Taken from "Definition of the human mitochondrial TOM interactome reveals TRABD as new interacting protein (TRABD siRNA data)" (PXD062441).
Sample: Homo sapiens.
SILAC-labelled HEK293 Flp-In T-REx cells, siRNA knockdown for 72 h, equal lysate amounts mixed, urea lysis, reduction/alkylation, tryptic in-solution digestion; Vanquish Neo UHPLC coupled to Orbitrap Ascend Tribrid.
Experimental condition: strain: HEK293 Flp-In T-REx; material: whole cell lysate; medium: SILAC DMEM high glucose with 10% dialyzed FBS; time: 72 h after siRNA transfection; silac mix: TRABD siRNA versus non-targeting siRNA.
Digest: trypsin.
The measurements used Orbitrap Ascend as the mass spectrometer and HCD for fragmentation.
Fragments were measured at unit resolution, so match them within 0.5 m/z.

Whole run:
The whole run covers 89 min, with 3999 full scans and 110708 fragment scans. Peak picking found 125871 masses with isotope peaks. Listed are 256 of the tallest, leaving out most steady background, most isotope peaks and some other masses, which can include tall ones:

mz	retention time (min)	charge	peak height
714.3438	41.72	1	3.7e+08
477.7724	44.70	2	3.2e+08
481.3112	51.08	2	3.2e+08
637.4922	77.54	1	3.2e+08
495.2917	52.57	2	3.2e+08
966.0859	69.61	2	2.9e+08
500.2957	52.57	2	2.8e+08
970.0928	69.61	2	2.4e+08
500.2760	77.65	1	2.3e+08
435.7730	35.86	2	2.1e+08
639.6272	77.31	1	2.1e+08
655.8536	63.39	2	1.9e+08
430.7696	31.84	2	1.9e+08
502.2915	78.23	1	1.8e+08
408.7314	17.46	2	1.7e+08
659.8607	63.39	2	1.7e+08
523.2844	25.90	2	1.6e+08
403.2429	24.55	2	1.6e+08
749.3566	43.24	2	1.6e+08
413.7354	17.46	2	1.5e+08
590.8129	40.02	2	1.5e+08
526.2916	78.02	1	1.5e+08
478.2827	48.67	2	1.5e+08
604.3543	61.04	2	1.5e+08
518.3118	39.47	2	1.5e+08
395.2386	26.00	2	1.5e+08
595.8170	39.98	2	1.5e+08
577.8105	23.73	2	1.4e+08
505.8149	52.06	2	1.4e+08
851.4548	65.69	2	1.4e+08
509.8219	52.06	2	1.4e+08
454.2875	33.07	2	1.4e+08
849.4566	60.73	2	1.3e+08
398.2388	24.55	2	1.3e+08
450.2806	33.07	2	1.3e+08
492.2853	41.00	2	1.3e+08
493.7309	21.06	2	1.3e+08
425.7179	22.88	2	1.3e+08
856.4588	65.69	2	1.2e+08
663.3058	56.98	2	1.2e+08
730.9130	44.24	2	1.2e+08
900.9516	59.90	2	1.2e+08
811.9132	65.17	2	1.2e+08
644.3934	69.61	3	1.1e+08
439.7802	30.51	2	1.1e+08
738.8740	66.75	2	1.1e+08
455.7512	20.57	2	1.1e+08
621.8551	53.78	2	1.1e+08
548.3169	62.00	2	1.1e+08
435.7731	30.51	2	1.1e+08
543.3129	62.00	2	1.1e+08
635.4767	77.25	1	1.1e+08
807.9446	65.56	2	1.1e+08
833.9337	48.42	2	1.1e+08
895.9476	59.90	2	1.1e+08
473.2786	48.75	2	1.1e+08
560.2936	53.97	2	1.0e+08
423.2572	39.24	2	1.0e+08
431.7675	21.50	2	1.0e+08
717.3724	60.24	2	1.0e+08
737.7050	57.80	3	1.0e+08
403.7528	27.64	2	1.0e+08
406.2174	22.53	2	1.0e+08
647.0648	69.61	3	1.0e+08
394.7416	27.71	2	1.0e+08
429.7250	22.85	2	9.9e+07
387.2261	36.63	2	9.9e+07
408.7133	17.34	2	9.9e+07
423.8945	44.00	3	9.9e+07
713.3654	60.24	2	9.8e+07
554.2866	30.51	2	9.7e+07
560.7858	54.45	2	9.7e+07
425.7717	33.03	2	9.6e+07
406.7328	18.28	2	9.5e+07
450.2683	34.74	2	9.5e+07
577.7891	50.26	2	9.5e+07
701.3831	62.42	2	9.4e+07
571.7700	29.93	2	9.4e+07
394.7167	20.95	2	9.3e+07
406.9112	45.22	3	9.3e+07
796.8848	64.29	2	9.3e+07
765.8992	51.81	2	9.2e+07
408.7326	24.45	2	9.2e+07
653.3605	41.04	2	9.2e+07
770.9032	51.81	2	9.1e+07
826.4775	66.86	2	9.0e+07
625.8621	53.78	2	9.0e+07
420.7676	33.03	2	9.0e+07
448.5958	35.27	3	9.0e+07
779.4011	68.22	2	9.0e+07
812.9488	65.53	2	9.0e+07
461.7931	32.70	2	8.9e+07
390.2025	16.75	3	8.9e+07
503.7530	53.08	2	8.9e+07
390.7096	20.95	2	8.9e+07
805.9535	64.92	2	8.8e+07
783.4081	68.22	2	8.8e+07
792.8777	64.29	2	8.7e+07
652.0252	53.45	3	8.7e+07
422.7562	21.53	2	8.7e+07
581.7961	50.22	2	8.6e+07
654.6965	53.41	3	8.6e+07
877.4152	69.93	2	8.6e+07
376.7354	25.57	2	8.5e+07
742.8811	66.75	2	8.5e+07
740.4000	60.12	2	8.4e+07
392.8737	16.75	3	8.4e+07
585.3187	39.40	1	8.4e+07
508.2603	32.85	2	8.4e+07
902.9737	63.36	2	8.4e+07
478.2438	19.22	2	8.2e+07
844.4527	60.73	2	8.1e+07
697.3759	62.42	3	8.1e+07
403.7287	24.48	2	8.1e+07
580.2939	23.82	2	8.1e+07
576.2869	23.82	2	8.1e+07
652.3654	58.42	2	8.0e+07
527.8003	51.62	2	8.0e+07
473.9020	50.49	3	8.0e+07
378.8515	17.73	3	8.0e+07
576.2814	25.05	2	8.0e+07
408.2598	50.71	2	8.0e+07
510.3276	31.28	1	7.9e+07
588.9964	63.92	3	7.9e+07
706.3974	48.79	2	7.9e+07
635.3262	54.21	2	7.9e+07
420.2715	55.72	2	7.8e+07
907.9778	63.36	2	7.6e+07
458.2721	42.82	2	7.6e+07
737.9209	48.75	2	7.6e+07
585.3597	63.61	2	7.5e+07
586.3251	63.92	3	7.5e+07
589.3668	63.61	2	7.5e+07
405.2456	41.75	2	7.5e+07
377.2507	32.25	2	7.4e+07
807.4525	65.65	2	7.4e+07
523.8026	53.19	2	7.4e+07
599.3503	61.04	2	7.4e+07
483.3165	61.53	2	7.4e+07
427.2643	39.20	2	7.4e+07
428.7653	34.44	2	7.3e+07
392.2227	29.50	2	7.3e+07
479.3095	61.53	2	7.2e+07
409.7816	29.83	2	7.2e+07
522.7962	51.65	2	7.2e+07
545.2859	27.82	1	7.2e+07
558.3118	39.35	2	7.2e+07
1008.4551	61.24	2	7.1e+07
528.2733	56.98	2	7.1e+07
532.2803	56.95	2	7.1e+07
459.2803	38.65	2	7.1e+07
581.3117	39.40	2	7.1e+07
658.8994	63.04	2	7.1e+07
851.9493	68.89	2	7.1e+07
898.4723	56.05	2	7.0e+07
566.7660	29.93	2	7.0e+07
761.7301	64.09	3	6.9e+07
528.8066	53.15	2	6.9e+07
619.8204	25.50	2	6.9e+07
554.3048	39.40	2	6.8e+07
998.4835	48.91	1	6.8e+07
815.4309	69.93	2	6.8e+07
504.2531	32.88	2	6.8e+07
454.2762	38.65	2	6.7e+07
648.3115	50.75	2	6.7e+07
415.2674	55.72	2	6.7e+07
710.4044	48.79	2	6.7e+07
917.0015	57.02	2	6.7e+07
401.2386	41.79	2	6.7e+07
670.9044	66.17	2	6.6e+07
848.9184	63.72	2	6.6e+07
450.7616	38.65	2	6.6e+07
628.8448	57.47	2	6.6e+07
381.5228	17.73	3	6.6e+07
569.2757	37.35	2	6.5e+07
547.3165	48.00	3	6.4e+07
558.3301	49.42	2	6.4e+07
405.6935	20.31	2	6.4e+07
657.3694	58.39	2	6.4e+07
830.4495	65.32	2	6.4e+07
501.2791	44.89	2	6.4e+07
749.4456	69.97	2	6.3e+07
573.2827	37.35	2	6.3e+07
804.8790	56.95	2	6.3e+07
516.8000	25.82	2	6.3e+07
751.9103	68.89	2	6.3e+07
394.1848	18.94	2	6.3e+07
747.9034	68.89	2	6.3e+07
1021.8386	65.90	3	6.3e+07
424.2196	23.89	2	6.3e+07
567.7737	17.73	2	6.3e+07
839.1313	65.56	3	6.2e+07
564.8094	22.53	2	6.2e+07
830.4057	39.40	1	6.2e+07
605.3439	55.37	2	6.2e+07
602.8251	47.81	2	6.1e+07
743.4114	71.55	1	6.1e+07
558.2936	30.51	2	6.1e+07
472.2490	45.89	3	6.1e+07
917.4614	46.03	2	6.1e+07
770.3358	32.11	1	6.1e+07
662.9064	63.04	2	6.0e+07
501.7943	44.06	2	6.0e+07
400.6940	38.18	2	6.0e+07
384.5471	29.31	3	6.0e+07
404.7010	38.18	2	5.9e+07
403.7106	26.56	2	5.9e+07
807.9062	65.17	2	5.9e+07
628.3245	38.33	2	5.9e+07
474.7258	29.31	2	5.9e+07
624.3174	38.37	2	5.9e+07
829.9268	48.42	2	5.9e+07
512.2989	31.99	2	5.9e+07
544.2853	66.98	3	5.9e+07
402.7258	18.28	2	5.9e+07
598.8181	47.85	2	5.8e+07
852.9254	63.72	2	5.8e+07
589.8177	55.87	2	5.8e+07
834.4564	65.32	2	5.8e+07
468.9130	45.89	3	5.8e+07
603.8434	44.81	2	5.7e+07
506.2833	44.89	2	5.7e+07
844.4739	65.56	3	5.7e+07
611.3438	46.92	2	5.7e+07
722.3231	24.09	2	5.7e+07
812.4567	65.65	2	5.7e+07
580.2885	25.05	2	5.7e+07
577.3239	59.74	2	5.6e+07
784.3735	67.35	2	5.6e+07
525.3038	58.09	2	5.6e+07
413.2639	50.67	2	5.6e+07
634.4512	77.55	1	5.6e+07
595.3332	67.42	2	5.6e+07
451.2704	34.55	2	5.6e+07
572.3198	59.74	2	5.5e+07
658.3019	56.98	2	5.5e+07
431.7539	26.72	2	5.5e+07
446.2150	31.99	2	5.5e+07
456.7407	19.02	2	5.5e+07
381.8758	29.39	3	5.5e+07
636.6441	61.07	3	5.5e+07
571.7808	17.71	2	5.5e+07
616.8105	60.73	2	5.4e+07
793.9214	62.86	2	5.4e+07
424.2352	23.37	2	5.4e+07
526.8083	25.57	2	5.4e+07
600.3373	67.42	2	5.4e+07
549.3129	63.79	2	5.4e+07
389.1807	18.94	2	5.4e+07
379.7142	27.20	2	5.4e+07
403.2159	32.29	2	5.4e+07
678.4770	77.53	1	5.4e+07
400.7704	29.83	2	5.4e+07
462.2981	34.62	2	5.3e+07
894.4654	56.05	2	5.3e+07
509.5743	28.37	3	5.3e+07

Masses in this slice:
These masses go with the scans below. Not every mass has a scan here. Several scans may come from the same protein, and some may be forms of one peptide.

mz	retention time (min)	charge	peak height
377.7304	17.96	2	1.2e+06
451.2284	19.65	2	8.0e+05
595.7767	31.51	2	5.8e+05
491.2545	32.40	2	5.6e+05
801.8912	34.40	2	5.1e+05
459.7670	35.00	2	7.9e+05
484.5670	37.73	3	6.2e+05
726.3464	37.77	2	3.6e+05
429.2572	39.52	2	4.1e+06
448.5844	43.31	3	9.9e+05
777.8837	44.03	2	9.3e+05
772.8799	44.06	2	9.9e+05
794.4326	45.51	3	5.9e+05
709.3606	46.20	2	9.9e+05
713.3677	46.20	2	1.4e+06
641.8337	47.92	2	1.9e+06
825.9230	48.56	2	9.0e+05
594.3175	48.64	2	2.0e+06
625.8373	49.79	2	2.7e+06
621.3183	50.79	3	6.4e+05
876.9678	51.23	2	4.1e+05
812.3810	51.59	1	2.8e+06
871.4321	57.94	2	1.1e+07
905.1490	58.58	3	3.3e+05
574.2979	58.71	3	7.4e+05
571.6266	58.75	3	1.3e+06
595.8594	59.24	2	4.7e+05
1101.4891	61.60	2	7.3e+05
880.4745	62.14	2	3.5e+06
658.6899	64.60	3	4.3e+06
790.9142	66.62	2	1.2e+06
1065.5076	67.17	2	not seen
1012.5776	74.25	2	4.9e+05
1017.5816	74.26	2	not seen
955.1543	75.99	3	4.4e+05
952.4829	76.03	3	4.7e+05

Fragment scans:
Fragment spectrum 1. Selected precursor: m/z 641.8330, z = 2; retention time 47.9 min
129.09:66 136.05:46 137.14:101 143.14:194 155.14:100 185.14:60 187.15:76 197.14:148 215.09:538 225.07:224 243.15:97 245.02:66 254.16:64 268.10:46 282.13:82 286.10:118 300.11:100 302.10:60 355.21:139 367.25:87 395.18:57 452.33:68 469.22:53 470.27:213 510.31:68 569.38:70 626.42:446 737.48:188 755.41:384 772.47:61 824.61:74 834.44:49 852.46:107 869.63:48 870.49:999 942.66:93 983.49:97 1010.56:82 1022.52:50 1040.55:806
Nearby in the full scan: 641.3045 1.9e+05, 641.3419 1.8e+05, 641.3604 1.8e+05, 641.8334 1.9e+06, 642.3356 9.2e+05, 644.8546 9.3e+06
Peptide candidates:
  ELGLDEGVDSLK(+8) (prob. 0.99)
Protein: DnaJ homolog subfamily C member 9 (DNAJC9, Q8WXX5)
Peak labels: 870.49 [y8], 1040.55 [y10], 215.09 [a2], 626.42 [y6], 755.41 [y7], 225.07 [b2-H2O], 470.27 [y4], 737.48 [y7-H2O], 355.21 [y3], 852.46 [y8-H2O], 137.14 [y1-H2O], 155.14 [y1], 300.11 [b3], 983.49 [y9], 243.15 [b2], 282.13 [b3-H2O], 569.38 [y5], 452.33 [y4-H2O], 510.31 [b5-H2O], 395.18 [b4-H2O], 1022.52 [y10-H2O], 268.10 [y2]

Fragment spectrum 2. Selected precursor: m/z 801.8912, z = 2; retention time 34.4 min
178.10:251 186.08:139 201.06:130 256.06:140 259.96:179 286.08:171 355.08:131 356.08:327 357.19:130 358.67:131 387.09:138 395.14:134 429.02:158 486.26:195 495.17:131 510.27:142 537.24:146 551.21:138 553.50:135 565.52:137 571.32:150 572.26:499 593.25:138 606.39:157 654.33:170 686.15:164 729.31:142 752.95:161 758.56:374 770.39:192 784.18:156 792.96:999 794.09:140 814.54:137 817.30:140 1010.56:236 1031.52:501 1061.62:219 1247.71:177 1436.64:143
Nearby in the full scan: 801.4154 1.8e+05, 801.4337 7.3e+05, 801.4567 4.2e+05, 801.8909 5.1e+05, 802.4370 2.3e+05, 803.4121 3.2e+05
Peptide candidates:
  R(+10)GPGLYYVDSEGNR(+10) (prob. 0.70)
Protein: Proteasome subunit beta type-5 (PSMB5, P28074), if the peptide is right
Peak labels: 792.96 [prec-H2O^2+], 1031.52 [b9], 572.26 [y5], 356.08 [y3], 1247.71 [b11], 654.33 [b6], 1436.64 [y13], 817.30 [b7]

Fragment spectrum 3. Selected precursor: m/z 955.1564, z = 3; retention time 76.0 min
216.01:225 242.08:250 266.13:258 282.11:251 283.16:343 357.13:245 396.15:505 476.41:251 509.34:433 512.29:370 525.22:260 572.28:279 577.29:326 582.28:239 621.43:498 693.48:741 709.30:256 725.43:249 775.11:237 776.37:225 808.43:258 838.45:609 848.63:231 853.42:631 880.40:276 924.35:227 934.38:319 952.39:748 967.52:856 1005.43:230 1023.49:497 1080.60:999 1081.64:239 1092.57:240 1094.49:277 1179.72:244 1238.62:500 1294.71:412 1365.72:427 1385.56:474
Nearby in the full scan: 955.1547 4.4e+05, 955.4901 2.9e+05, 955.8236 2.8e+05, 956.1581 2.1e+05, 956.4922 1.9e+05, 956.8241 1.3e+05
Peptide candidates:
  SGPPGEEAQVASQFIADVIENSQIIQK(+8) (prob. 0.99)
Protein: Exosome complex component RRP43 (EXOSC8, Q96B26)
Peak labels: 1080.60 [y9], 967.52 [y8], 952.39 [b10], 693.48 [b14^2+], 853.42 [b9], 838.45 [y7], 396.15 [b5], 1238.62 [b13], 1023.49 [b11], 1385.56 [b14], 509.34 [y4], 1365.72 [y12], 1294.71 [y11], 512.29 [b11^2+], 283.16 [y2], 934.38 [b10-H2O], 525.22 [b6], 266.13 [y2-NH3], 242.08 [b3], 725.43 [b8], 1179.72 [y10], 1092.57 [b12-H2O], 1081.64 [y9 iso1], 1005.43 [b11-H2O], 924.35 [a10], 776.37 [b16-H2O^2+]

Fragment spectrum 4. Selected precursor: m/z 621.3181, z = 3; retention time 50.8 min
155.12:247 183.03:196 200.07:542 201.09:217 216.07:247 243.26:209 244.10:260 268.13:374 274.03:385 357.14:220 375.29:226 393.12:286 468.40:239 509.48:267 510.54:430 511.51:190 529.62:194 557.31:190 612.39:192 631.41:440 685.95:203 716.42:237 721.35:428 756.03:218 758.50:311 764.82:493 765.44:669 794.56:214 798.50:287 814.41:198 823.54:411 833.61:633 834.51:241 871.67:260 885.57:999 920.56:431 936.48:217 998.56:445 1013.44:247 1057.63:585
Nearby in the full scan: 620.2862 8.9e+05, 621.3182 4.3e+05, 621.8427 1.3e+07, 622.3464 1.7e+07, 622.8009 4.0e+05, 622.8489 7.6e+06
Peptide candidates:
  TDGFAEAIHSPQVAGVPR(+10) (prob. 0.90)
Protein: Nucleoprotein TPR (TPR, P12270)
Peak labels: 833.61 [y8], 1057.63 [y10], 920.56 [y9], 721.35 [y14^2+], 823.54 [y16^2+], 274.03 [b3], 509.48 [y5], 834.51 [y8 iso1], 685.95 [y13^2+], 529.62 [y10^2+], 612.39 [y12-H2O^2+]

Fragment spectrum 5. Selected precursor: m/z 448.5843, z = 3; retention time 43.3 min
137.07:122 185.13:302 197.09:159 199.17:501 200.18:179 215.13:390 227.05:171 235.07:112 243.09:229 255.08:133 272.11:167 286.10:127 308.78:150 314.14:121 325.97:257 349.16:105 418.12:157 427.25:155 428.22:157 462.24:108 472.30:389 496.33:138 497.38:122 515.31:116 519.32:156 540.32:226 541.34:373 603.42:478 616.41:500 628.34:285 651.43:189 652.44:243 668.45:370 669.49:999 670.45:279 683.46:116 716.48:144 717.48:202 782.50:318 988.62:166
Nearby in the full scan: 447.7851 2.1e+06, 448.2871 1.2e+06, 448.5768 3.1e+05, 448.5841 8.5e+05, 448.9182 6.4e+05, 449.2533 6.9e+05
Peptide candidates:
  IELGDVTPHNIK(+8) (prob. 0.80)
Protein: N-alpha-acetyltransferase 50 (NAA50, Q9GZZ1), if the peptide is right
Peak labels: 616.41 [y5], 215.13 [a2], 243.09 [b2], 717.48 [y6], 988.62 [y9], 519.32 [y4], 308.78 [y5^2+], 137.07 [y1-H2O], 314.14 [b6^2+]

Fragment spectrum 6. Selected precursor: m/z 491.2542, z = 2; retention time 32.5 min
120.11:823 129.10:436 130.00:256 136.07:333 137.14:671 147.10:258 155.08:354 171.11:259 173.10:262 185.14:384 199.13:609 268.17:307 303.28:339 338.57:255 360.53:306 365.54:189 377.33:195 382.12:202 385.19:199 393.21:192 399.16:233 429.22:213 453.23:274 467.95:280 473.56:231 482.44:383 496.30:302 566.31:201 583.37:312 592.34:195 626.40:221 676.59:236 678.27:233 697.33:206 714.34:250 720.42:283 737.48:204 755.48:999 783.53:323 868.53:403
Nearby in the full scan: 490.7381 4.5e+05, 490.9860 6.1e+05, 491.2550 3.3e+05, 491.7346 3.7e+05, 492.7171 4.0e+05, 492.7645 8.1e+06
Peptide candidates:
  FNHWELK(+8) (prob. 0.98)
Protein: Bifunctional glutamate/proline--tRNA ligase (EPRS1, P07814)
Peak labels: 137.14 [y1-H2O], 482.44 [prec-H2O^2+], 155.08 [y1], 583.37 [y4], 268.17 [y2], 720.42 [y5], 714.34 [b5], 399.16 [b3], 697.33 [b5-NH3], 382.12 [b3-NH3], 566.31 [y4-NH3]

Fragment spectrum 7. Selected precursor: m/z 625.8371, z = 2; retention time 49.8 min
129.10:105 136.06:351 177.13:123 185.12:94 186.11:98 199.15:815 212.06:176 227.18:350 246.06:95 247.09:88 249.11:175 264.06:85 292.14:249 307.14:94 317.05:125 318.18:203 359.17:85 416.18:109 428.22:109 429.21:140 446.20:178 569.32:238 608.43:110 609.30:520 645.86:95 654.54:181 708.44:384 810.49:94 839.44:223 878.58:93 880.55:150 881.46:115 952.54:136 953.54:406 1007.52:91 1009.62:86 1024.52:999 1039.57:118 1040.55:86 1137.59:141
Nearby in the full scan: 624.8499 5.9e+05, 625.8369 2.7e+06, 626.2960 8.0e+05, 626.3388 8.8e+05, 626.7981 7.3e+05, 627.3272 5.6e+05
Peptide candidates:
  LLANMVYQYK(+8) (prob. 0.99)
Protein: Proteasome subunit beta type-5 (PSMB5, P28074)
Peak labels: 1024.52 [y8], 199.15 [a2], 609.30 [y4], 953.54 [y7], 708.44 [y5], 136.06 [imm. Y], 227.18 [b2], 569.32 [y9^2+], 839.44 [y6], 318.18 [y2], 446.20 [y3], 1137.59 [y9], 429.21 [y3-NH3], 428.22 [y3-H2O], 1007.52 [y8-NH3]

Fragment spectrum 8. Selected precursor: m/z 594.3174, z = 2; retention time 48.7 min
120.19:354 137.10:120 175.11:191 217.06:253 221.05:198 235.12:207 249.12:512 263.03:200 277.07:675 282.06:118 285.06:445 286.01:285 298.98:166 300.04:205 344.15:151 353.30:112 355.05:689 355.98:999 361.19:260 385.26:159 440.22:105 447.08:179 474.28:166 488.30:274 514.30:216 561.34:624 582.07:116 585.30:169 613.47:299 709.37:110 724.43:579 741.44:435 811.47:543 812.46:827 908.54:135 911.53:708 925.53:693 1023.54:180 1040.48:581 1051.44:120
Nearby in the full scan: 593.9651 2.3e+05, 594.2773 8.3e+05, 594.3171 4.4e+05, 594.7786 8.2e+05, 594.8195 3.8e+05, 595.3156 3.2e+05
Peptide candidates:
  FEVAQVESLR(+10) (prob. 0.99)
Protein: Nucleoprotein TPR (TPR, P12270)
Peak labels: 812.46 [y7], 911.53 [y8], 277.07 [b2], 1040.48 [y9], 724.43 [y6-NH3], 249.12 [a2], 741.44 [y6], 613.47 [y5], 514.30 [y4], 1023.54 [y9-NH3], 585.30 [prec-H2O^2+], 385.26 [y3]

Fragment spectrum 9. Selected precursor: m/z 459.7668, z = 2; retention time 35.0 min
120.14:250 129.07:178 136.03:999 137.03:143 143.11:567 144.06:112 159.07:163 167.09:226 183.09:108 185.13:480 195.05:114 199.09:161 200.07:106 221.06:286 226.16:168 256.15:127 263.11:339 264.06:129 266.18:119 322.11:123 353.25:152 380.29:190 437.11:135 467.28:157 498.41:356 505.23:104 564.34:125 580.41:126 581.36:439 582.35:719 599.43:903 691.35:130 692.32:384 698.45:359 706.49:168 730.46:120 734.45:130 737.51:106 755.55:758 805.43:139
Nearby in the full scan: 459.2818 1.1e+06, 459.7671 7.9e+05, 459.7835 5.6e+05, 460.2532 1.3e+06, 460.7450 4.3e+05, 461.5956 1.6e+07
Peptide candidates:
  YGVTTIVR(+10) (prob. 0.50)
  YGVTTLVR(+10) (prob. 0.50)
Protein: Protein tyrosine phosphatase type IVA 1 (PTP4A1, Q93096) (or a close relative)
Peak labels (best match): 599.43 [y5], 755.55 [y7], 582.35 [y5-NH3], 185.13 [y1], 698.45 [y6], 498.41 [y4], 221.06 [b2], 167.09 [y1-H2O], 380.29 [y3-NH3], 734.45 [b7], 266.18 [y2-H2O], 737.51 [y7-H2O]

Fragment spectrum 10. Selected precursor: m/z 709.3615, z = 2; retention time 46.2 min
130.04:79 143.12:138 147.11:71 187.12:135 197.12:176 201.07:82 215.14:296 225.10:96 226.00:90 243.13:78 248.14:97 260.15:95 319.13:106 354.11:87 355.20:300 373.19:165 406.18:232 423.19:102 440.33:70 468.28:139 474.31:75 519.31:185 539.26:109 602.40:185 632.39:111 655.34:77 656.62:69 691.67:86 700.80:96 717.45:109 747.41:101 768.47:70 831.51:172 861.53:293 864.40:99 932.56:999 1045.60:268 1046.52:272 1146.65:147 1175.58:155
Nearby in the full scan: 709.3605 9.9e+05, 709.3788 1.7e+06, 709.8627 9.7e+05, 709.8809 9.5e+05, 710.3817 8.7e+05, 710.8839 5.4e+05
Peptide candidates:
  ELENANDLLSATK (prob. 0.99)
Protein: Nucleoprotein TPR (TPR, P12270)
Peak labels: 932.56 [y9], 215.14 [a2], 861.53 [y8], 1046.52 [y10], 406.18 [y4], 519.31 [y5], 1175.58 [y11], 468.28 [b4-H2O], 632.39 [y6], 539.26 [b5-H2O], 319.13 [y3], 747.41 [y7], 248.14 [y2], 225.10 [b2-H2O], 354.11 [b3-H2O], 130.04 [y1-NH3], 243.13 [b2], 147.11 [y1], 768.47 [b7-H2O]

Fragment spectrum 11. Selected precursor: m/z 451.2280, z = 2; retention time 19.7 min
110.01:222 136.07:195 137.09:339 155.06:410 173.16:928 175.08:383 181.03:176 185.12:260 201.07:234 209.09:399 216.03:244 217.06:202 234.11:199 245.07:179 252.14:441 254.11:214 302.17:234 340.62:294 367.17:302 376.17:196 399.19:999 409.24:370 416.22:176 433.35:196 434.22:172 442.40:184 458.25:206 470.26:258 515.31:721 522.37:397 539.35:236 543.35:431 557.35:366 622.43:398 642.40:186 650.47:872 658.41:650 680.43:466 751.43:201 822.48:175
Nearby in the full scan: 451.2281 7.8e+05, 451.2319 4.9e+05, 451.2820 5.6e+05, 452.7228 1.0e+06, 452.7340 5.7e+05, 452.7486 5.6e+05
Peptide candidates:
  NETSAPFK(+8) (prob. 0.99)
Protein: Bifunctional glutamate/proline--tRNA ligase (EPRS1, P07814)
Peak labels: 399.19 [y3], 658.41 [y6], 155.06 [y1], 557.35 [y5], 137.09 [y1-H2O], 470.26 [y4], 216.03 [a2], 539.35 [y5-H2O], 302.17 [y2], 442.40 [prec-H2O^2+]

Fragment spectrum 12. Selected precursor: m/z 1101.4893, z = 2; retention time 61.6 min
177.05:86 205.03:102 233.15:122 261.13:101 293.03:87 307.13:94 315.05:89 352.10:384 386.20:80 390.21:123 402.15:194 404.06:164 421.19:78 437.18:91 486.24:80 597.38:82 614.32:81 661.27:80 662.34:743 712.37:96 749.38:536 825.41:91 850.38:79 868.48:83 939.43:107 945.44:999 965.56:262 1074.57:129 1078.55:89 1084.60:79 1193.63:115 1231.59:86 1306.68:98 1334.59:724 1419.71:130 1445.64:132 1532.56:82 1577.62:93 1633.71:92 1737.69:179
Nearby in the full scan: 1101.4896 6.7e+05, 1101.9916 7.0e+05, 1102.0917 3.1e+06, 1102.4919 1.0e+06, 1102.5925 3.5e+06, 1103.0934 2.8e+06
Peptide candidates:
  GFFIC(cam)DQPYEPVSPYSC(cam)K(+8) (prob. 0.99)
Protein: Bifunctional glutamate/proline--tRNA ligase (EPRS1, P07814)
Peak labels: 945.44 [y8], 662.34 [y5], 1334.59 [y11], 749.38 [y6], 352.10 [b3], 965.56 [b8], 402.15 [y3], 1737.69 [y14], 1445.64 [y12-NH3], 1074.57 [y9], 205.03 [b2], 712.37 [a6], 1577.62 [y13], 437.18 [a4], 315.05 [y2], 177.05 [a2], 868.48 [b7], 597.38 [a5], 850.38 [b7-H2O]

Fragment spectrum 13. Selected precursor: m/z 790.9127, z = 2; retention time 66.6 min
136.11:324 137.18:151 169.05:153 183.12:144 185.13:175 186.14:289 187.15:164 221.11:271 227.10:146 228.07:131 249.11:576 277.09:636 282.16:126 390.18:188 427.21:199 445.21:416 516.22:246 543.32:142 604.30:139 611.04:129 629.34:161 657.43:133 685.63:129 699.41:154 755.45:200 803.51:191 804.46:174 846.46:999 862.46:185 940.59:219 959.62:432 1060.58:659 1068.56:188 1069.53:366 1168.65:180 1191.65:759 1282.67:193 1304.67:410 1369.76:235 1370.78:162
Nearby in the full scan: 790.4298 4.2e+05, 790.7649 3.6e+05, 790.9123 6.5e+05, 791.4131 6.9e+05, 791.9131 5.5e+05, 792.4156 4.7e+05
Peptide candidates:
  LYIMTLGC(cam)LAPYR(+10) (prob. 0.99)
Protein: N-alpha-acetyltransferase 50 (NAA50, Q9GZZ1)
Peak labels: 846.46 [y7], 1191.65 [y10], 1060.58 [y9], 277.09 [b2], 249.11 [a2], 959.62 [y8], 445.21 [y3], 1304.67 [y11], 136.11 [imm. Y], 516.22 [y4], 427.21 [y3-H2O], 390.18 [b3], 185.13 [y1], 629.34 [y5], 604.30 [b5-H2O]

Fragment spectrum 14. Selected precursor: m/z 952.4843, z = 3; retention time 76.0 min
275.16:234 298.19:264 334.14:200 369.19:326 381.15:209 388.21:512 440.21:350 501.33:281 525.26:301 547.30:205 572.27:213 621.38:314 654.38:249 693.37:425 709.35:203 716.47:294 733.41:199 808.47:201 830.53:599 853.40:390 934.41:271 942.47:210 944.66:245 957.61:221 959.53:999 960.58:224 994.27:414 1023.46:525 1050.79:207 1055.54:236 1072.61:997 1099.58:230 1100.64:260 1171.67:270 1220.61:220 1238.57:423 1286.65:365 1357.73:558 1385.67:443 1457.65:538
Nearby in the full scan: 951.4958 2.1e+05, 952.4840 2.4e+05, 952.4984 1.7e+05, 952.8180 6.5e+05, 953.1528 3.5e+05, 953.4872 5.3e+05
Compared with scan 3, the neutral mass is about 8.02 Da lighter. Shared peaks include that scan's b6, b9, b11, b13, b14 and b14^2+. Shifted by that mass: scan 3's y2 to 275.16, y4 to 501.33, y7 to 830.53, y8 to 959.53, y9 to 1072.61.
Peptide candidates:
  SGPPGEEAQVASQFIADVIENSQIIQK (prob. 0.99)
Protein: Exosome complex component RRP43 (EXOSC8, Q96B26)
Peak labels: 959.53 [y8], 1072.61 [y9], 830.53 [y7], 1357.73 [y12], 1023.46 [b11], 388.21 [y3], 1385.67 [b14], 693.37 [b14^2+], 1238.57 [b13], 853.40 [b9], 1286.65 [y11], 525.26 [b6], 716.47 [y6], 501.33 [y4], 934.41 [b10-H2O], 1171.67 [y10], 654.38 [b7], 1055.54 [y9-NH3], 275.16 [y2], 960.58 [y8 iso1], 1220.61 [b13-H2O], 942.47 [y8-NH3]

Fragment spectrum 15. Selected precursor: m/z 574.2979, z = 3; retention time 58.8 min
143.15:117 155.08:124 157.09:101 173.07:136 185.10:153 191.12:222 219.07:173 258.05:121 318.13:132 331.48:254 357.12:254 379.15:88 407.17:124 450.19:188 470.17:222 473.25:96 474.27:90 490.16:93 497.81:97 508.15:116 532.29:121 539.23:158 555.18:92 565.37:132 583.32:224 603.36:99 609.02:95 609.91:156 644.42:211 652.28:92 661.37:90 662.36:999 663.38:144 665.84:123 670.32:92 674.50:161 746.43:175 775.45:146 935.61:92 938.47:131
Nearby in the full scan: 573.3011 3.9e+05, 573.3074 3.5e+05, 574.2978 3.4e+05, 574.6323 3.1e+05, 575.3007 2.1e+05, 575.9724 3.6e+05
Peptide candidates:
  EAPC(cam)VLIYIPDGHTK(+8) (prob. 0.99)
Protein: Bifunctional glutamate/proline--tRNA ligase (EPRS1, P07814)
Peak labels: 662.36 [y6], 583.32 [y10^2+], 450.19 [y4], 539.23 [b5-H2O], 775.45 [y7], 663.38 [y6 iso1], 173.07 [a2], 565.37 [y5], 938.47 [y8], 155.08 [y1], 670.32 [b6], 652.28 [b6-H2O]

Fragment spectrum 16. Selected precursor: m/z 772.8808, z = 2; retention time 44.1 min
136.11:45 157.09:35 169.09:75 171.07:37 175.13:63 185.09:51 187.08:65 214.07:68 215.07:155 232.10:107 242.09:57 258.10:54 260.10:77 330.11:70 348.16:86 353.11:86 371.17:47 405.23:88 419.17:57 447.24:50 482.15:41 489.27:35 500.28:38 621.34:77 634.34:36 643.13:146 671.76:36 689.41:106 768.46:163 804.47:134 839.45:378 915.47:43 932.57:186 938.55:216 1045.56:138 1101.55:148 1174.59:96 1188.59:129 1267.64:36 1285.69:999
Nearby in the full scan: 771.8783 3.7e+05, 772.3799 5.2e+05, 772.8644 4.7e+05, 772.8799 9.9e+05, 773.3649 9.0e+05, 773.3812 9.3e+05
Peptide candidates:
  ELQELQDSLNAER (prob. 0.99)
Protein: Nucleoprotein TPR (TPR, P12270)
Peak labels: 1285.69 [y11-NH3], 839.45 [b7-NH3], 932.57 [y8], 215.07 [a2], 643.13 [y11-H2O^2+], 1045.56 [y9], 804.47 [y7], 689.41 [y6], 1174.59 [y10], 353.11 [b3-H2O], 175.13 [y1], 371.17 [b3], 482.15 [b4-H2O], 500.28 [b4], 489.27 [y4], 157.09 [y1-H2O]

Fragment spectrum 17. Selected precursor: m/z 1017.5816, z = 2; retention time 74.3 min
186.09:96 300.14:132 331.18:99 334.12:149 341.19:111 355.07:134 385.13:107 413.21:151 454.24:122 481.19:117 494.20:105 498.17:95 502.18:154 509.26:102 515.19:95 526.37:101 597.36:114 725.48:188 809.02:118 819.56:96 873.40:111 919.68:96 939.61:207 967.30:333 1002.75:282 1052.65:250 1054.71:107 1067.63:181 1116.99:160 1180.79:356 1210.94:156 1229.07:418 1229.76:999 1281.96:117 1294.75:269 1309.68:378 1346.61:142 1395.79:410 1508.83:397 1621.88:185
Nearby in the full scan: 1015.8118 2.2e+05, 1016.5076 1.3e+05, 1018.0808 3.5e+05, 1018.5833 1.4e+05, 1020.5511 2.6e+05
Peptide candidates:
  GQNLLLTNLQTIQGILER(+10) (prob. 0.99)
Protein: Nucleoprotein TPR (TPR, P12270)
Peak labels: 1395.79 [y12], 1508.83 [y13], 1309.68 [b12], 1180.79 [y10], 1294.75 [y11], 939.61 [y8], 725.48 [y6], 1621.88 [y14], 1067.63 [y9], 413.21 [b4], 300.14 [b3], 597.36 [y5], 385.13 [a4], 509.26 [b5-NH3], 526.37 [b5], 186.09 [b2]

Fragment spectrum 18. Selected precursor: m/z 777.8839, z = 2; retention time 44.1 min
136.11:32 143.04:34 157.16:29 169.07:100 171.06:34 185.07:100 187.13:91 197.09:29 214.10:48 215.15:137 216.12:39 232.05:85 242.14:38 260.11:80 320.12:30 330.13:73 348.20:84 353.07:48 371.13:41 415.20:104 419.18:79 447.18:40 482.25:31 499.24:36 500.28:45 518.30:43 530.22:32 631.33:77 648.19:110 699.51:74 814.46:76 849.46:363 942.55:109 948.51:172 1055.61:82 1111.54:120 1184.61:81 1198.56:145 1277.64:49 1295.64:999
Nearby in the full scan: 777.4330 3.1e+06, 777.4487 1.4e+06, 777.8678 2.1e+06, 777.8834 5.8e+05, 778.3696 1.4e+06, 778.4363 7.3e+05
Against scan 16, this peptide measures about 10.01 Da heavier. The peaks in common include scan 16's b3 and b4. Shifted by that mass: scan 16's y1 to 185.07, y4 to 499.24, y6 to 699.51, y7 to 814.46, y8 to 942.55.
Peptide candidates:
  ELQELQDSLNAER(+10) (prob. 0.99)
Protein: Nucleoprotein TPR (TPR, P12270)
Peak labels: 1295.64 [y11-NH3], 215.15 [a2], 942.55 [y8], 185.07 [y1], 1055.61 [y9], 1184.61 [y10], 814.46 [y7], 699.51 [y6], 500.28 [b4], 371.13 [b3], 499.24 [y4]

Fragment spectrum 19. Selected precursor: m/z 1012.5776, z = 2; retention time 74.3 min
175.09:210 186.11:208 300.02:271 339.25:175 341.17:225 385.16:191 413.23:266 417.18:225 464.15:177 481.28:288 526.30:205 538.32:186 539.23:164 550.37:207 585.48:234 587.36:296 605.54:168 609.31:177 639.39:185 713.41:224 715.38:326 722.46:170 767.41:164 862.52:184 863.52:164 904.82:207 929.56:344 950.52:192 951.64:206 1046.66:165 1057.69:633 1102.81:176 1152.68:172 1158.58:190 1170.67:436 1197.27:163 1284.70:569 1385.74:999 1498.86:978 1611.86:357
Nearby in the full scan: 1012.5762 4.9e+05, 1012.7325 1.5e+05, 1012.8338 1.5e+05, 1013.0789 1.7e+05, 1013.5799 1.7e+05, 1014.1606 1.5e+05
Relative to scan 17, the neutral mass is about 10.01 Da lighter. The peaks in common include scan 17's b2, b3, b4 and b5. Shifted by that mass: scan 17's y5 to 587.36, y6 to 715.38, y8 to 929.56, y9 to 1057.69, y10 to 1170.67.
Peptide candidates:
  GQNLLLTNLQTIQGILER (prob. 0.99)
Protein: Nucleoprotein TPR (TPR, P12270)
Peak labels: 1385.74 [y12], 1498.86 [y13], 1057.69 [y9], 1284.70 [y11], 1170.67 [y10], 1611.86 [y14], 929.56 [y8], 715.38 [y6], 587.36 [y5], 300.02 [b3], 413.23 [b4], 417.18 [y3], 175.09 [y1], 186.11 [b2], 526.30 [b5], 950.52 [b9-NH3], 385.16 [a4], 639.39 [b6], 1152.68 [y10-H2O], 722.46 [b7-H2O]

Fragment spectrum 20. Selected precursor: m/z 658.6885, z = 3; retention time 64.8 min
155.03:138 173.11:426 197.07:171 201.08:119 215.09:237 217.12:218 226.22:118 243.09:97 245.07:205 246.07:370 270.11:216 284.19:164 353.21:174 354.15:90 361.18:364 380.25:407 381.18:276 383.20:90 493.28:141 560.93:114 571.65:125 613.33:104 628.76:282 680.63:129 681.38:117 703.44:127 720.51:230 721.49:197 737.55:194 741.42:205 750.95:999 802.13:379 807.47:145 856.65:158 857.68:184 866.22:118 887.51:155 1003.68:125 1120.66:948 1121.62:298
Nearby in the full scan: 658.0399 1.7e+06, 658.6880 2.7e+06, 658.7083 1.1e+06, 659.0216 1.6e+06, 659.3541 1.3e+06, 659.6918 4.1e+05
Peptide candidates:
  SLC(cam)IPFK(+8)PLC(cam)ELQPGAK(+8) (prob. 0.98)
Protein: Bifunctional glutamate/proline--tRNA ligase (EPRS1, P07814)
Peak labels: 750.95 [y13^2+], 1120.66 [y10], 173.11 [a2], 380.25 [y4], 361.18 [b3], 1121.62 [y10 iso1], 628.76 [y11^2+], 887.51 [y15^2+], 807.47 [y14^2+], 155.03 [y1], 201.08 [b2], 866.22 [b15-H2O^2+], 226.22 [y2], 560.93 [y10^2+]

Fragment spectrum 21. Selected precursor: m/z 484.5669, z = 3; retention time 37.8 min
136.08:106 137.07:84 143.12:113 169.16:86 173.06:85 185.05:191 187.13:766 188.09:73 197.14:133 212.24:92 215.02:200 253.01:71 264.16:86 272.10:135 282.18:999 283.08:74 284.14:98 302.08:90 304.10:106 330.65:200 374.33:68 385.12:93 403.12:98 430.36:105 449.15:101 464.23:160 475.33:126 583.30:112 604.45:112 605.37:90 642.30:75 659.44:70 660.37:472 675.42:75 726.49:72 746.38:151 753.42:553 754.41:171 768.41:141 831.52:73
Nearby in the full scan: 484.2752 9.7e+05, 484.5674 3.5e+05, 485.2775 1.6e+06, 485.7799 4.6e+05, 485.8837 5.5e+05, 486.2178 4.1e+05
Peptide candidates:
  ETLEDGFPVHDGK(+8) (prob. 0.55)
Protein: Heme oxygenase 2 (HMOX2, P30519), if the peptide is right
Peak labels: 282.18 [y5^2+], 660.37 [y6], 330.65 [y6^2+], 464.23 [y4], 212.24 [y2], 642.30 [y6-H2O]

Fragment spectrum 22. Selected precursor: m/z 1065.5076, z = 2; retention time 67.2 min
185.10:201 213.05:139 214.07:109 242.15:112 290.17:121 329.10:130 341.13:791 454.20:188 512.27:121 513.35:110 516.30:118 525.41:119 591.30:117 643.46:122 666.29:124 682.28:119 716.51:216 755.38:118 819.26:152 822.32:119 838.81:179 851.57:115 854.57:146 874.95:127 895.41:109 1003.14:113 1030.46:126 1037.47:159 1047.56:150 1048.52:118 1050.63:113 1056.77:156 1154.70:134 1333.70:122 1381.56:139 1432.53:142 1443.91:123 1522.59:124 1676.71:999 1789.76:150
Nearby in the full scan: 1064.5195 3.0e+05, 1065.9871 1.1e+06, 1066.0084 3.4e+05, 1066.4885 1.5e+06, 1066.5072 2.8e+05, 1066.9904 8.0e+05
Peptide candidates:
  IVQIPFC(cam)GEIDC(cam)EDWIK(+8) (prob. 0.90)
Protein: Bifunctional glutamate/proline--tRNA ligase (EPRS1, P07814)
Peak labels: 1676.71 [y13], 341.13 [b3], 185.10 [a2], 454.20 [y3 or b4], 838.81 [y13^2+], 1789.76 [y14], 1432.53 [y11], 213.05 [b2], 895.41 [y14^2+]

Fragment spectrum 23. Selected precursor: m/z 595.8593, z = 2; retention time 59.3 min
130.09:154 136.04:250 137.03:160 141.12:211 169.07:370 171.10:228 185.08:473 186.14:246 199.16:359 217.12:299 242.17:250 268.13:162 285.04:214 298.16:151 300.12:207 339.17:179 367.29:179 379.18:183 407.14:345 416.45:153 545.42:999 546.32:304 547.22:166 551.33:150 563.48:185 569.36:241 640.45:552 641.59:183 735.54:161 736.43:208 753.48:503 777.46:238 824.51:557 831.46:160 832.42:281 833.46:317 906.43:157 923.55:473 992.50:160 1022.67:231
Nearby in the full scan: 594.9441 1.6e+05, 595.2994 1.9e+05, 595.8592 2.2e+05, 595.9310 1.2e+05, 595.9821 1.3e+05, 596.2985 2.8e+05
Peptide candidates:
  APVVAIAVLDGR(+10) (prob. 0.99)
Protein: Lethal(2) giant larvae protein homolog 1 (LLGL1, Q15334)
Peak labels: 824.51 [y8], 640.45 [y6], 753.48 [y7], 185.08 [y1], 923.55 [y9], 169.07 [b2], 242.17 [y2], 569.36 [y5], 1022.67 [y10], 141.12 [a2], 736.43 [y7-NH3], 641.59 [y6 iso1], 339.17 [y3-H2O or a4], 367.29 [b4], 268.13 [b3], 735.54 [y7-H2O], 551.33 [b6]

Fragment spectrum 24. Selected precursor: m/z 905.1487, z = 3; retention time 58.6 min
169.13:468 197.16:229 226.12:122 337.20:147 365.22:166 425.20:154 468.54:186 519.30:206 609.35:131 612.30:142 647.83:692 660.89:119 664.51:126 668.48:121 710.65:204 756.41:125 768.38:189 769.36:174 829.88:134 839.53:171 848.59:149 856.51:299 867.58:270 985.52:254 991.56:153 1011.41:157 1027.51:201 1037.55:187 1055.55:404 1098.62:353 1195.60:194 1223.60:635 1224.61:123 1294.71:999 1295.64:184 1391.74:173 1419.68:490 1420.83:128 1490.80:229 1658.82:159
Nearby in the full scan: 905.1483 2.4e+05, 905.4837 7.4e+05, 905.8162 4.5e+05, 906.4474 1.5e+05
Peptide candidates:
  R(+10)PSTSQTVSTPAPVPVIESTEAIEAK(+8) (prob. 0.99)
Protein: Nucleoprotein TPR (TPR, P12270)
Peak labels: 1294.71 [y12], 647.83 [y12^2+], 1223.60 [b12], 1419.68 [b14], 1055.55 [b10], 1098.62 [y10], 856.51 [y8], 867.58 [b8], 985.52 [y9], 1490.80 [y14], 710.65 [b14^2+], 1027.51 [a10], 1195.60 [a12], 768.38 [b7], 1037.55 [b10-H2O], 1295.64 [y12 iso1], 839.53 [y8-NH3 or a8], 1658.82 [y16], 337.20 [y3-H2O], 612.30 [b12^2+], 829.88 [y16^2+], 1420.83 [b14 iso1], 1224.61 [b12 iso1], 226.12 [y2], 668.48 [y6], 660.89 [b13^2+]

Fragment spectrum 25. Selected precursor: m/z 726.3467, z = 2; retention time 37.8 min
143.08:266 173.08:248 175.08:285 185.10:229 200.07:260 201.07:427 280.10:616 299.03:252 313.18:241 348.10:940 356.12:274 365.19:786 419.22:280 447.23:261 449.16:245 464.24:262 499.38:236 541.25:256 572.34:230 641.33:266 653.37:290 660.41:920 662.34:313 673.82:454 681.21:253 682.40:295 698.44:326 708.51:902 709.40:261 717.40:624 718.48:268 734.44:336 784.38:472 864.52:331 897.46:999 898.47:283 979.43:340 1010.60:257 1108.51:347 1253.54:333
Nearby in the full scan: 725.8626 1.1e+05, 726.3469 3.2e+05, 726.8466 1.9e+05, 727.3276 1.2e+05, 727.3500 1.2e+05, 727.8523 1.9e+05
Peptide candidates:
  ETLEDGFPVHDGK(+8) (prob. 0.55)
Protein: Heme oxygenase 2 (HMOX2, P30519), if the peptide is right
Peak labels: 660.41 [y6], 717.40 [prec-H2O^2+], 1108.51 [y10], 979.43 [y9], 864.52 [y8], 464.24 [y4], 447.23 [y4-NH3]

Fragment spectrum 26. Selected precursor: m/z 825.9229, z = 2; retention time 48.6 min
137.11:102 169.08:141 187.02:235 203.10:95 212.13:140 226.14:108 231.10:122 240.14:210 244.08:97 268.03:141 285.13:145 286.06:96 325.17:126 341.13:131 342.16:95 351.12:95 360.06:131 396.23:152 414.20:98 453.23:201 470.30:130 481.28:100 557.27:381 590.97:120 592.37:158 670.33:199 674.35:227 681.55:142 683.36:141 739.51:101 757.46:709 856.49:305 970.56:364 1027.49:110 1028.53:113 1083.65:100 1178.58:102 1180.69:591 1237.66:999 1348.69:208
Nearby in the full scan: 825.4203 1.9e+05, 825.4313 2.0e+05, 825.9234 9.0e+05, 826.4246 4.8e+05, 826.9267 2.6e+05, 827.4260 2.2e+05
Peptide candidates:
  EGVQGPLNVSLSEEGK(+8) (prob. 0.99)
Protein: Nucleoprotein TPR (TPR, P12270)
Peak labels: 1237.66 [y12], 757.46 [y7], 1180.69 [y11], 557.27 [y5], 970.56 [y9], 856.49 [y8], 187.02 [b2], 674.35 [y13-H2O^2+], 1348.69 [y13-NH3], 453.23 [b5-H2O or y4-NH3], 670.33 [y6], 396.23 [b4-H2O], 681.55 [b7], 683.36 [y13^2+], 169.08 [b2-H2O], 268.03 [b3-H2O], 212.13 [y2], 341.13 [y3], 470.30 [y4], 590.97 [y11^2+], 137.11 [y1-H2O], 1083.65 [y10], 414.20 [b4]

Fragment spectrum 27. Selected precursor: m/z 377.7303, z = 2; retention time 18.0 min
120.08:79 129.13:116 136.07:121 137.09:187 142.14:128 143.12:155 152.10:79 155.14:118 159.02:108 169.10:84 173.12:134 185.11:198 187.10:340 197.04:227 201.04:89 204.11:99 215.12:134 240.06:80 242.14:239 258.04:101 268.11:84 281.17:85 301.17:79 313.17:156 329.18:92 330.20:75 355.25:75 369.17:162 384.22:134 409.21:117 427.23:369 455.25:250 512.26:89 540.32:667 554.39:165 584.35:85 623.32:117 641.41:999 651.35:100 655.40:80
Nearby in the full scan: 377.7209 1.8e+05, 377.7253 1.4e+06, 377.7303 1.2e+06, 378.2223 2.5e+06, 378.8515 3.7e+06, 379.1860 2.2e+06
Peptide candidates:
  ISVAAASK(+8) (prob. 0.99)
Protein: Proteasome subunit beta type-5 (PSMB5, P28074)
Peak labels: 641.41 [y7], 455.25 [y5], 242.14 [y2], 137.09 [y1-H2O], 554.39 [y6], 313.17 [y3], 173.12 [a2], 384.22 [y4], 155.14 [y1], 623.32 [y7-H2O], 201.04 [b2]

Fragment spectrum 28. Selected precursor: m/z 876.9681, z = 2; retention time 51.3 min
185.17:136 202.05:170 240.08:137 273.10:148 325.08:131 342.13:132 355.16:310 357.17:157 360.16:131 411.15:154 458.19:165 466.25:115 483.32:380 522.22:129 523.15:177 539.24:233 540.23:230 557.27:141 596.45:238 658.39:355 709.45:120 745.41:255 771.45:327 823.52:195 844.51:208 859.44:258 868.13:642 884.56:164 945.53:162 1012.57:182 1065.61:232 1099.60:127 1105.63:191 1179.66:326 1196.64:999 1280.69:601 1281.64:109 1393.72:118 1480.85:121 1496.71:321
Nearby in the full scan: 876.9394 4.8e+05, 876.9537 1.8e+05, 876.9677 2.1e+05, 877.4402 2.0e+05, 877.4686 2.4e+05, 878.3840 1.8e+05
Peptide candidates:
  SNASLTNNQNLIQSLK(+8) (prob. 0.99)
Protein: Nucleoprotein TPR (TPR, P12270)
Peak labels: 868.13 [prec-H2O^2+], 1280.69 [y11], 483.32 [y4], 1179.66 [y10], 355.16 [y3], 596.45 [y5], 1065.61 [y9], 823.52 [y7], 202.05 [b2], 273.10 [b3], 557.27 [b6-NH3], 185.17 [b2-NH3], 342.13 [b4-H2O], 360.16 [b4], 1480.85 [y13], 709.45 [y6], 1393.72 [y12], 466.25 [y4-NH3], 1281.64 [y11 iso1]

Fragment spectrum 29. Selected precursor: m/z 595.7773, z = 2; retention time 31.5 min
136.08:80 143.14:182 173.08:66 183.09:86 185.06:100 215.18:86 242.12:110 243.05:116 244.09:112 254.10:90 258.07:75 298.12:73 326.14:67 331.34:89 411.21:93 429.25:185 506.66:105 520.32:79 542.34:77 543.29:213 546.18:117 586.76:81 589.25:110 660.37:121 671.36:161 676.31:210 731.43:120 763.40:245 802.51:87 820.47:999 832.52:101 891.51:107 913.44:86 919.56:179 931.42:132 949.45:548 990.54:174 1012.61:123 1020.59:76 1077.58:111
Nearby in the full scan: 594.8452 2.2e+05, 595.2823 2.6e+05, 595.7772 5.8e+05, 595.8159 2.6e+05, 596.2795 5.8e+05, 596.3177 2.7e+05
Peptide candidates:
  GALEGSSC(cam)PFR(+10) (prob. 0.99)
Protein: Heme oxygenase 2 (HMOX2, P30519)
Peak labels: 820.47 [y7], 949.45 [y8], 763.40 [y6], 676.31 [y5], 429.25 [y3], 931.42 [y8-H2O], 589.25 [y4], 242.12 [b3], 185.06 [y1], 586.76 [prec-H2O^2+]

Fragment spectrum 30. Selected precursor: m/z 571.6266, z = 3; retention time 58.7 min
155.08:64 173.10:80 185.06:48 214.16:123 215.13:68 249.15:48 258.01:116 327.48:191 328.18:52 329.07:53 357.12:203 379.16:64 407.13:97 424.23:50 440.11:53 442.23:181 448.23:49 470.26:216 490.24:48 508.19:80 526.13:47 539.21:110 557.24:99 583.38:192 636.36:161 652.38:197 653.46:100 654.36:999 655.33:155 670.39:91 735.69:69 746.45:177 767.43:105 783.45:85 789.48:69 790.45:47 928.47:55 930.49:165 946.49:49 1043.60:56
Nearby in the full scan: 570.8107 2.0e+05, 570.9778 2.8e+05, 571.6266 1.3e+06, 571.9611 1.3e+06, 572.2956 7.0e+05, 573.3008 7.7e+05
Against scan 15, the neutral mass is about 8.01 Da lighter. Shared peaks include scan 15's b6. Moved by the same mass: scan 15's y4 to 442.23, y6 to 654.36, y7 to 767.43, y8 to 930.49.
Peptide candidates:
  EAPC(cam)VLIYIPDGHTK (prob. 0.90)
Protein: Bifunctional glutamate/proline--tRNA ligase (EPRS1, P07814)
Peak labels: 654.36 [y6], 652.38 [b6-H2O], 442.23 [y4], 930.49 [y8], 636.36 [b11^2+ or y6-H2O], 655.33 [y6 iso1], 539.21 [b5-H2O or y5-H2O], 767.43 [y7], 653.46 [b6-H2O iso1], 557.24 [y5 or b5], 670.39 [b6], 783.45 [b7], 173.10 [a2], 1043.60 [y9], 928.47 [b8-H2O], 440.11 [b4-H2O], 424.23 [y4-H2O], 946.49 [b8]

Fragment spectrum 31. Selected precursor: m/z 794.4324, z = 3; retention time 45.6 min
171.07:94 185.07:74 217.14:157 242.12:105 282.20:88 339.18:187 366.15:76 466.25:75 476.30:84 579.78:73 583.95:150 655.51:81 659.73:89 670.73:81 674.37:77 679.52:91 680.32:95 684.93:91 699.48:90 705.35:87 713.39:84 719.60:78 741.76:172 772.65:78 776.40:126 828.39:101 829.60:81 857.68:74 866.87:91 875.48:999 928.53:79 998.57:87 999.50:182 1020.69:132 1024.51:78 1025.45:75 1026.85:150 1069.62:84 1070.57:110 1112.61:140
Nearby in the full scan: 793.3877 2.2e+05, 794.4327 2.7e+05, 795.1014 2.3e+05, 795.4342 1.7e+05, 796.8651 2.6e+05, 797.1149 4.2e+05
Peptide candidates:
  GIASTSDPPTANIK(+8)PTPVVSTPSK(+8) (prob. 0.90)
Protein: Nucleoprotein TPR (TPR, P12270)
Peak labels: 875.48 [y17^2+], 339.18 [y3], 1026.85 [y20^2+], 583.95 [y17^3+], 1112.61 [b12], 1020.69 [y10], 1070.57 [y21^2+ or b22^2+], 242.12 [y2 or b3], 171.07 [b2], 998.57 [b11]

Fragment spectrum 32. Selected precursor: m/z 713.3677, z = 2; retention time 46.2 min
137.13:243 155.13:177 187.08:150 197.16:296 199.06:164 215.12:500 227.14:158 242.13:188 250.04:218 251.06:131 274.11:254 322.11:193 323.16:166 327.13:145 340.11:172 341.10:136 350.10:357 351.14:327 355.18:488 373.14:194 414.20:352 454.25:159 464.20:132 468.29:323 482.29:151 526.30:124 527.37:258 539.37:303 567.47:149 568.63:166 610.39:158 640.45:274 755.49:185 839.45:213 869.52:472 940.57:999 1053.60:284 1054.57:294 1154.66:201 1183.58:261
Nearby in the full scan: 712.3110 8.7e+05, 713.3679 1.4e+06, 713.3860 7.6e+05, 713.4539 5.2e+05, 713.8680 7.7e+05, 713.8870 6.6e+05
Against scan 10, the neutral mass is about 8.01 Da heavier. Moved by the same mass: scan 10's y1 to 155.13, y3 to 327.13, y4 to 414.20, y5 to 527.37, y6 to 640.45.
Peptide candidates:
  ELENANDLLSATK(+8) (prob. 0.99)
Protein: Nucleoprotein TPR (TPR, P12270)
Peak labels: 940.57 [y9], 215.12 [a2], 869.52 [y8], 414.20 [y4], 468.29 [b4-H2O], 539.37 [b5-H2O], 1054.57 [y10], 640.45 [y6], 1183.58 [y11], 527.37 [y5], 137.13 [y1-H2O], 755.49 [y7], 155.13 [y1], 327.13 [y3]

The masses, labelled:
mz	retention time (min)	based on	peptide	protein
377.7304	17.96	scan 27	ISVAAASK(+8)	PSMB5
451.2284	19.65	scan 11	NETSAPFK(+8)	EPRS1
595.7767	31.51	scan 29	GALEGSSC(cam)PFR(+10)	HMOX2
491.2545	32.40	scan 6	FNHWELK(+8)	EPRS1
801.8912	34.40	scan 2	R(+10)GPGLYYVDSEGNR(+10) (uncertain)	PSMB5, if the peptide is right
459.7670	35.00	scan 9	YGVTTIVR(+10) (I or L uncertain)	PTP4A1 (or a close relative)
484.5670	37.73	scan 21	ETLEDGFPVHDGK(+8) (uncertain)	HMOX2, if the peptide is right
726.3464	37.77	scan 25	ETLEDGFPVHDGK(+8) (uncertain)	HMOX2, if the peptide is right
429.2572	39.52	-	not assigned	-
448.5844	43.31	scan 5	IELGDVTPHNIK(+8) (uncertain)	NAA50, if the peptide is right
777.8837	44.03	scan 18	ELQELQDSLNAER(+10)	TPR
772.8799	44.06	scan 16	ELQELQDSLNAER	TPR
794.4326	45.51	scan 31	GIASTSDPPTANIK(+8)PTPVVSTPSK(+8)	TPR
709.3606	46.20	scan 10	ELENANDLLSATK	TPR
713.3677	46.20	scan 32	ELENANDLLSATK(+8)	TPR
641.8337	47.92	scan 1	ELGLDEGVDSLK(+8)	DNAJC9
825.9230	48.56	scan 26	EGVQGPLNVSLSEEGK(+8)	TPR
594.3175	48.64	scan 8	FEVAQVESLR(+10)	TPR
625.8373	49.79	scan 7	LLANMVYQYK(+8)	PSMB5
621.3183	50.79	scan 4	TDGFAEAIHSPQVAGVPR(+10)	TPR
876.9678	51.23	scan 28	SNASLTNNQNLIQSLK(+8)	TPR
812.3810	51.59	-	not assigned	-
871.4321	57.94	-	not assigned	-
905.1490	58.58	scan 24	R(+10)PSTSQTVSTPAPVPVIESTEAIEAK(+8)	TPR
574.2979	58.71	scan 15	EAPC(cam)VLIYIPDGHTK(+8)	EPRS1
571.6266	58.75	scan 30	EAPC(cam)VLIYIPDGHTK	EPRS1
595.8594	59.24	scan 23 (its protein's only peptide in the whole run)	APVVAIAVLDGR(+10)	LLGL1 (rests on one peptide)
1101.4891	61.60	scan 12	GFFIC(cam)DQPYEPVSPYSC(cam)K(+8)	EPRS1
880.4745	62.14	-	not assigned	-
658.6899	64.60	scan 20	SLC(cam)IPFK(+8)PLC(cam)ELQPGAK(+8)	EPRS1
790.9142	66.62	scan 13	LYIMTLGC(cam)LAPYR(+10)	NAA50
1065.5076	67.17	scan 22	IVQIPFC(cam)GEIDC(cam)EDWIK(+8)	EPRS1
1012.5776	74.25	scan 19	GQNLLLTNLQTIQGILER	TPR
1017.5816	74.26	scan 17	GQNLLLTNLQTIQGILER(+10)	TPR
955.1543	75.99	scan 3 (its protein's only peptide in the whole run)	SGPPGEEAQVASQFIADVIENSQIIQK(+8)	EXOSC8 (rests on one peptide)
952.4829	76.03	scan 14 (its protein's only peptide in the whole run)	SGPPGEEAQVASQFIADVIENSQIIQK	EXOSC8 (rests on one peptide)

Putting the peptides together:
- Scans 4, 8, 10, 16, 17, 18, 19, 24, 26, 28, 31 and 32: 9 peptides of Nucleoprotein TPR (TPR, P12270). These scans cover residues 352-364, 644-669, 811-828, 1176-1191, 1214-1223, 1234-1246, 1385-1400, 1657-1680 and 2146-2163 of its 2363 residues.
- Scans 6, 11, 12, 15, 20, 22 and 30: 6 peptides of Bifunctional glutamate/proline--tRNA ligase (EPRS1, P07814). These scans cover residues 676-708, 726-733, 1355-1361, 1442-1458 and 1478-1494 of its 1512 residues.
- Scans 7 and 27: 2 peptides of Proteasome subunit beta type-5 (PSMB5, P28074). These scans cover residues 133-150 of its 263 residues. Scan 2 may belong here too.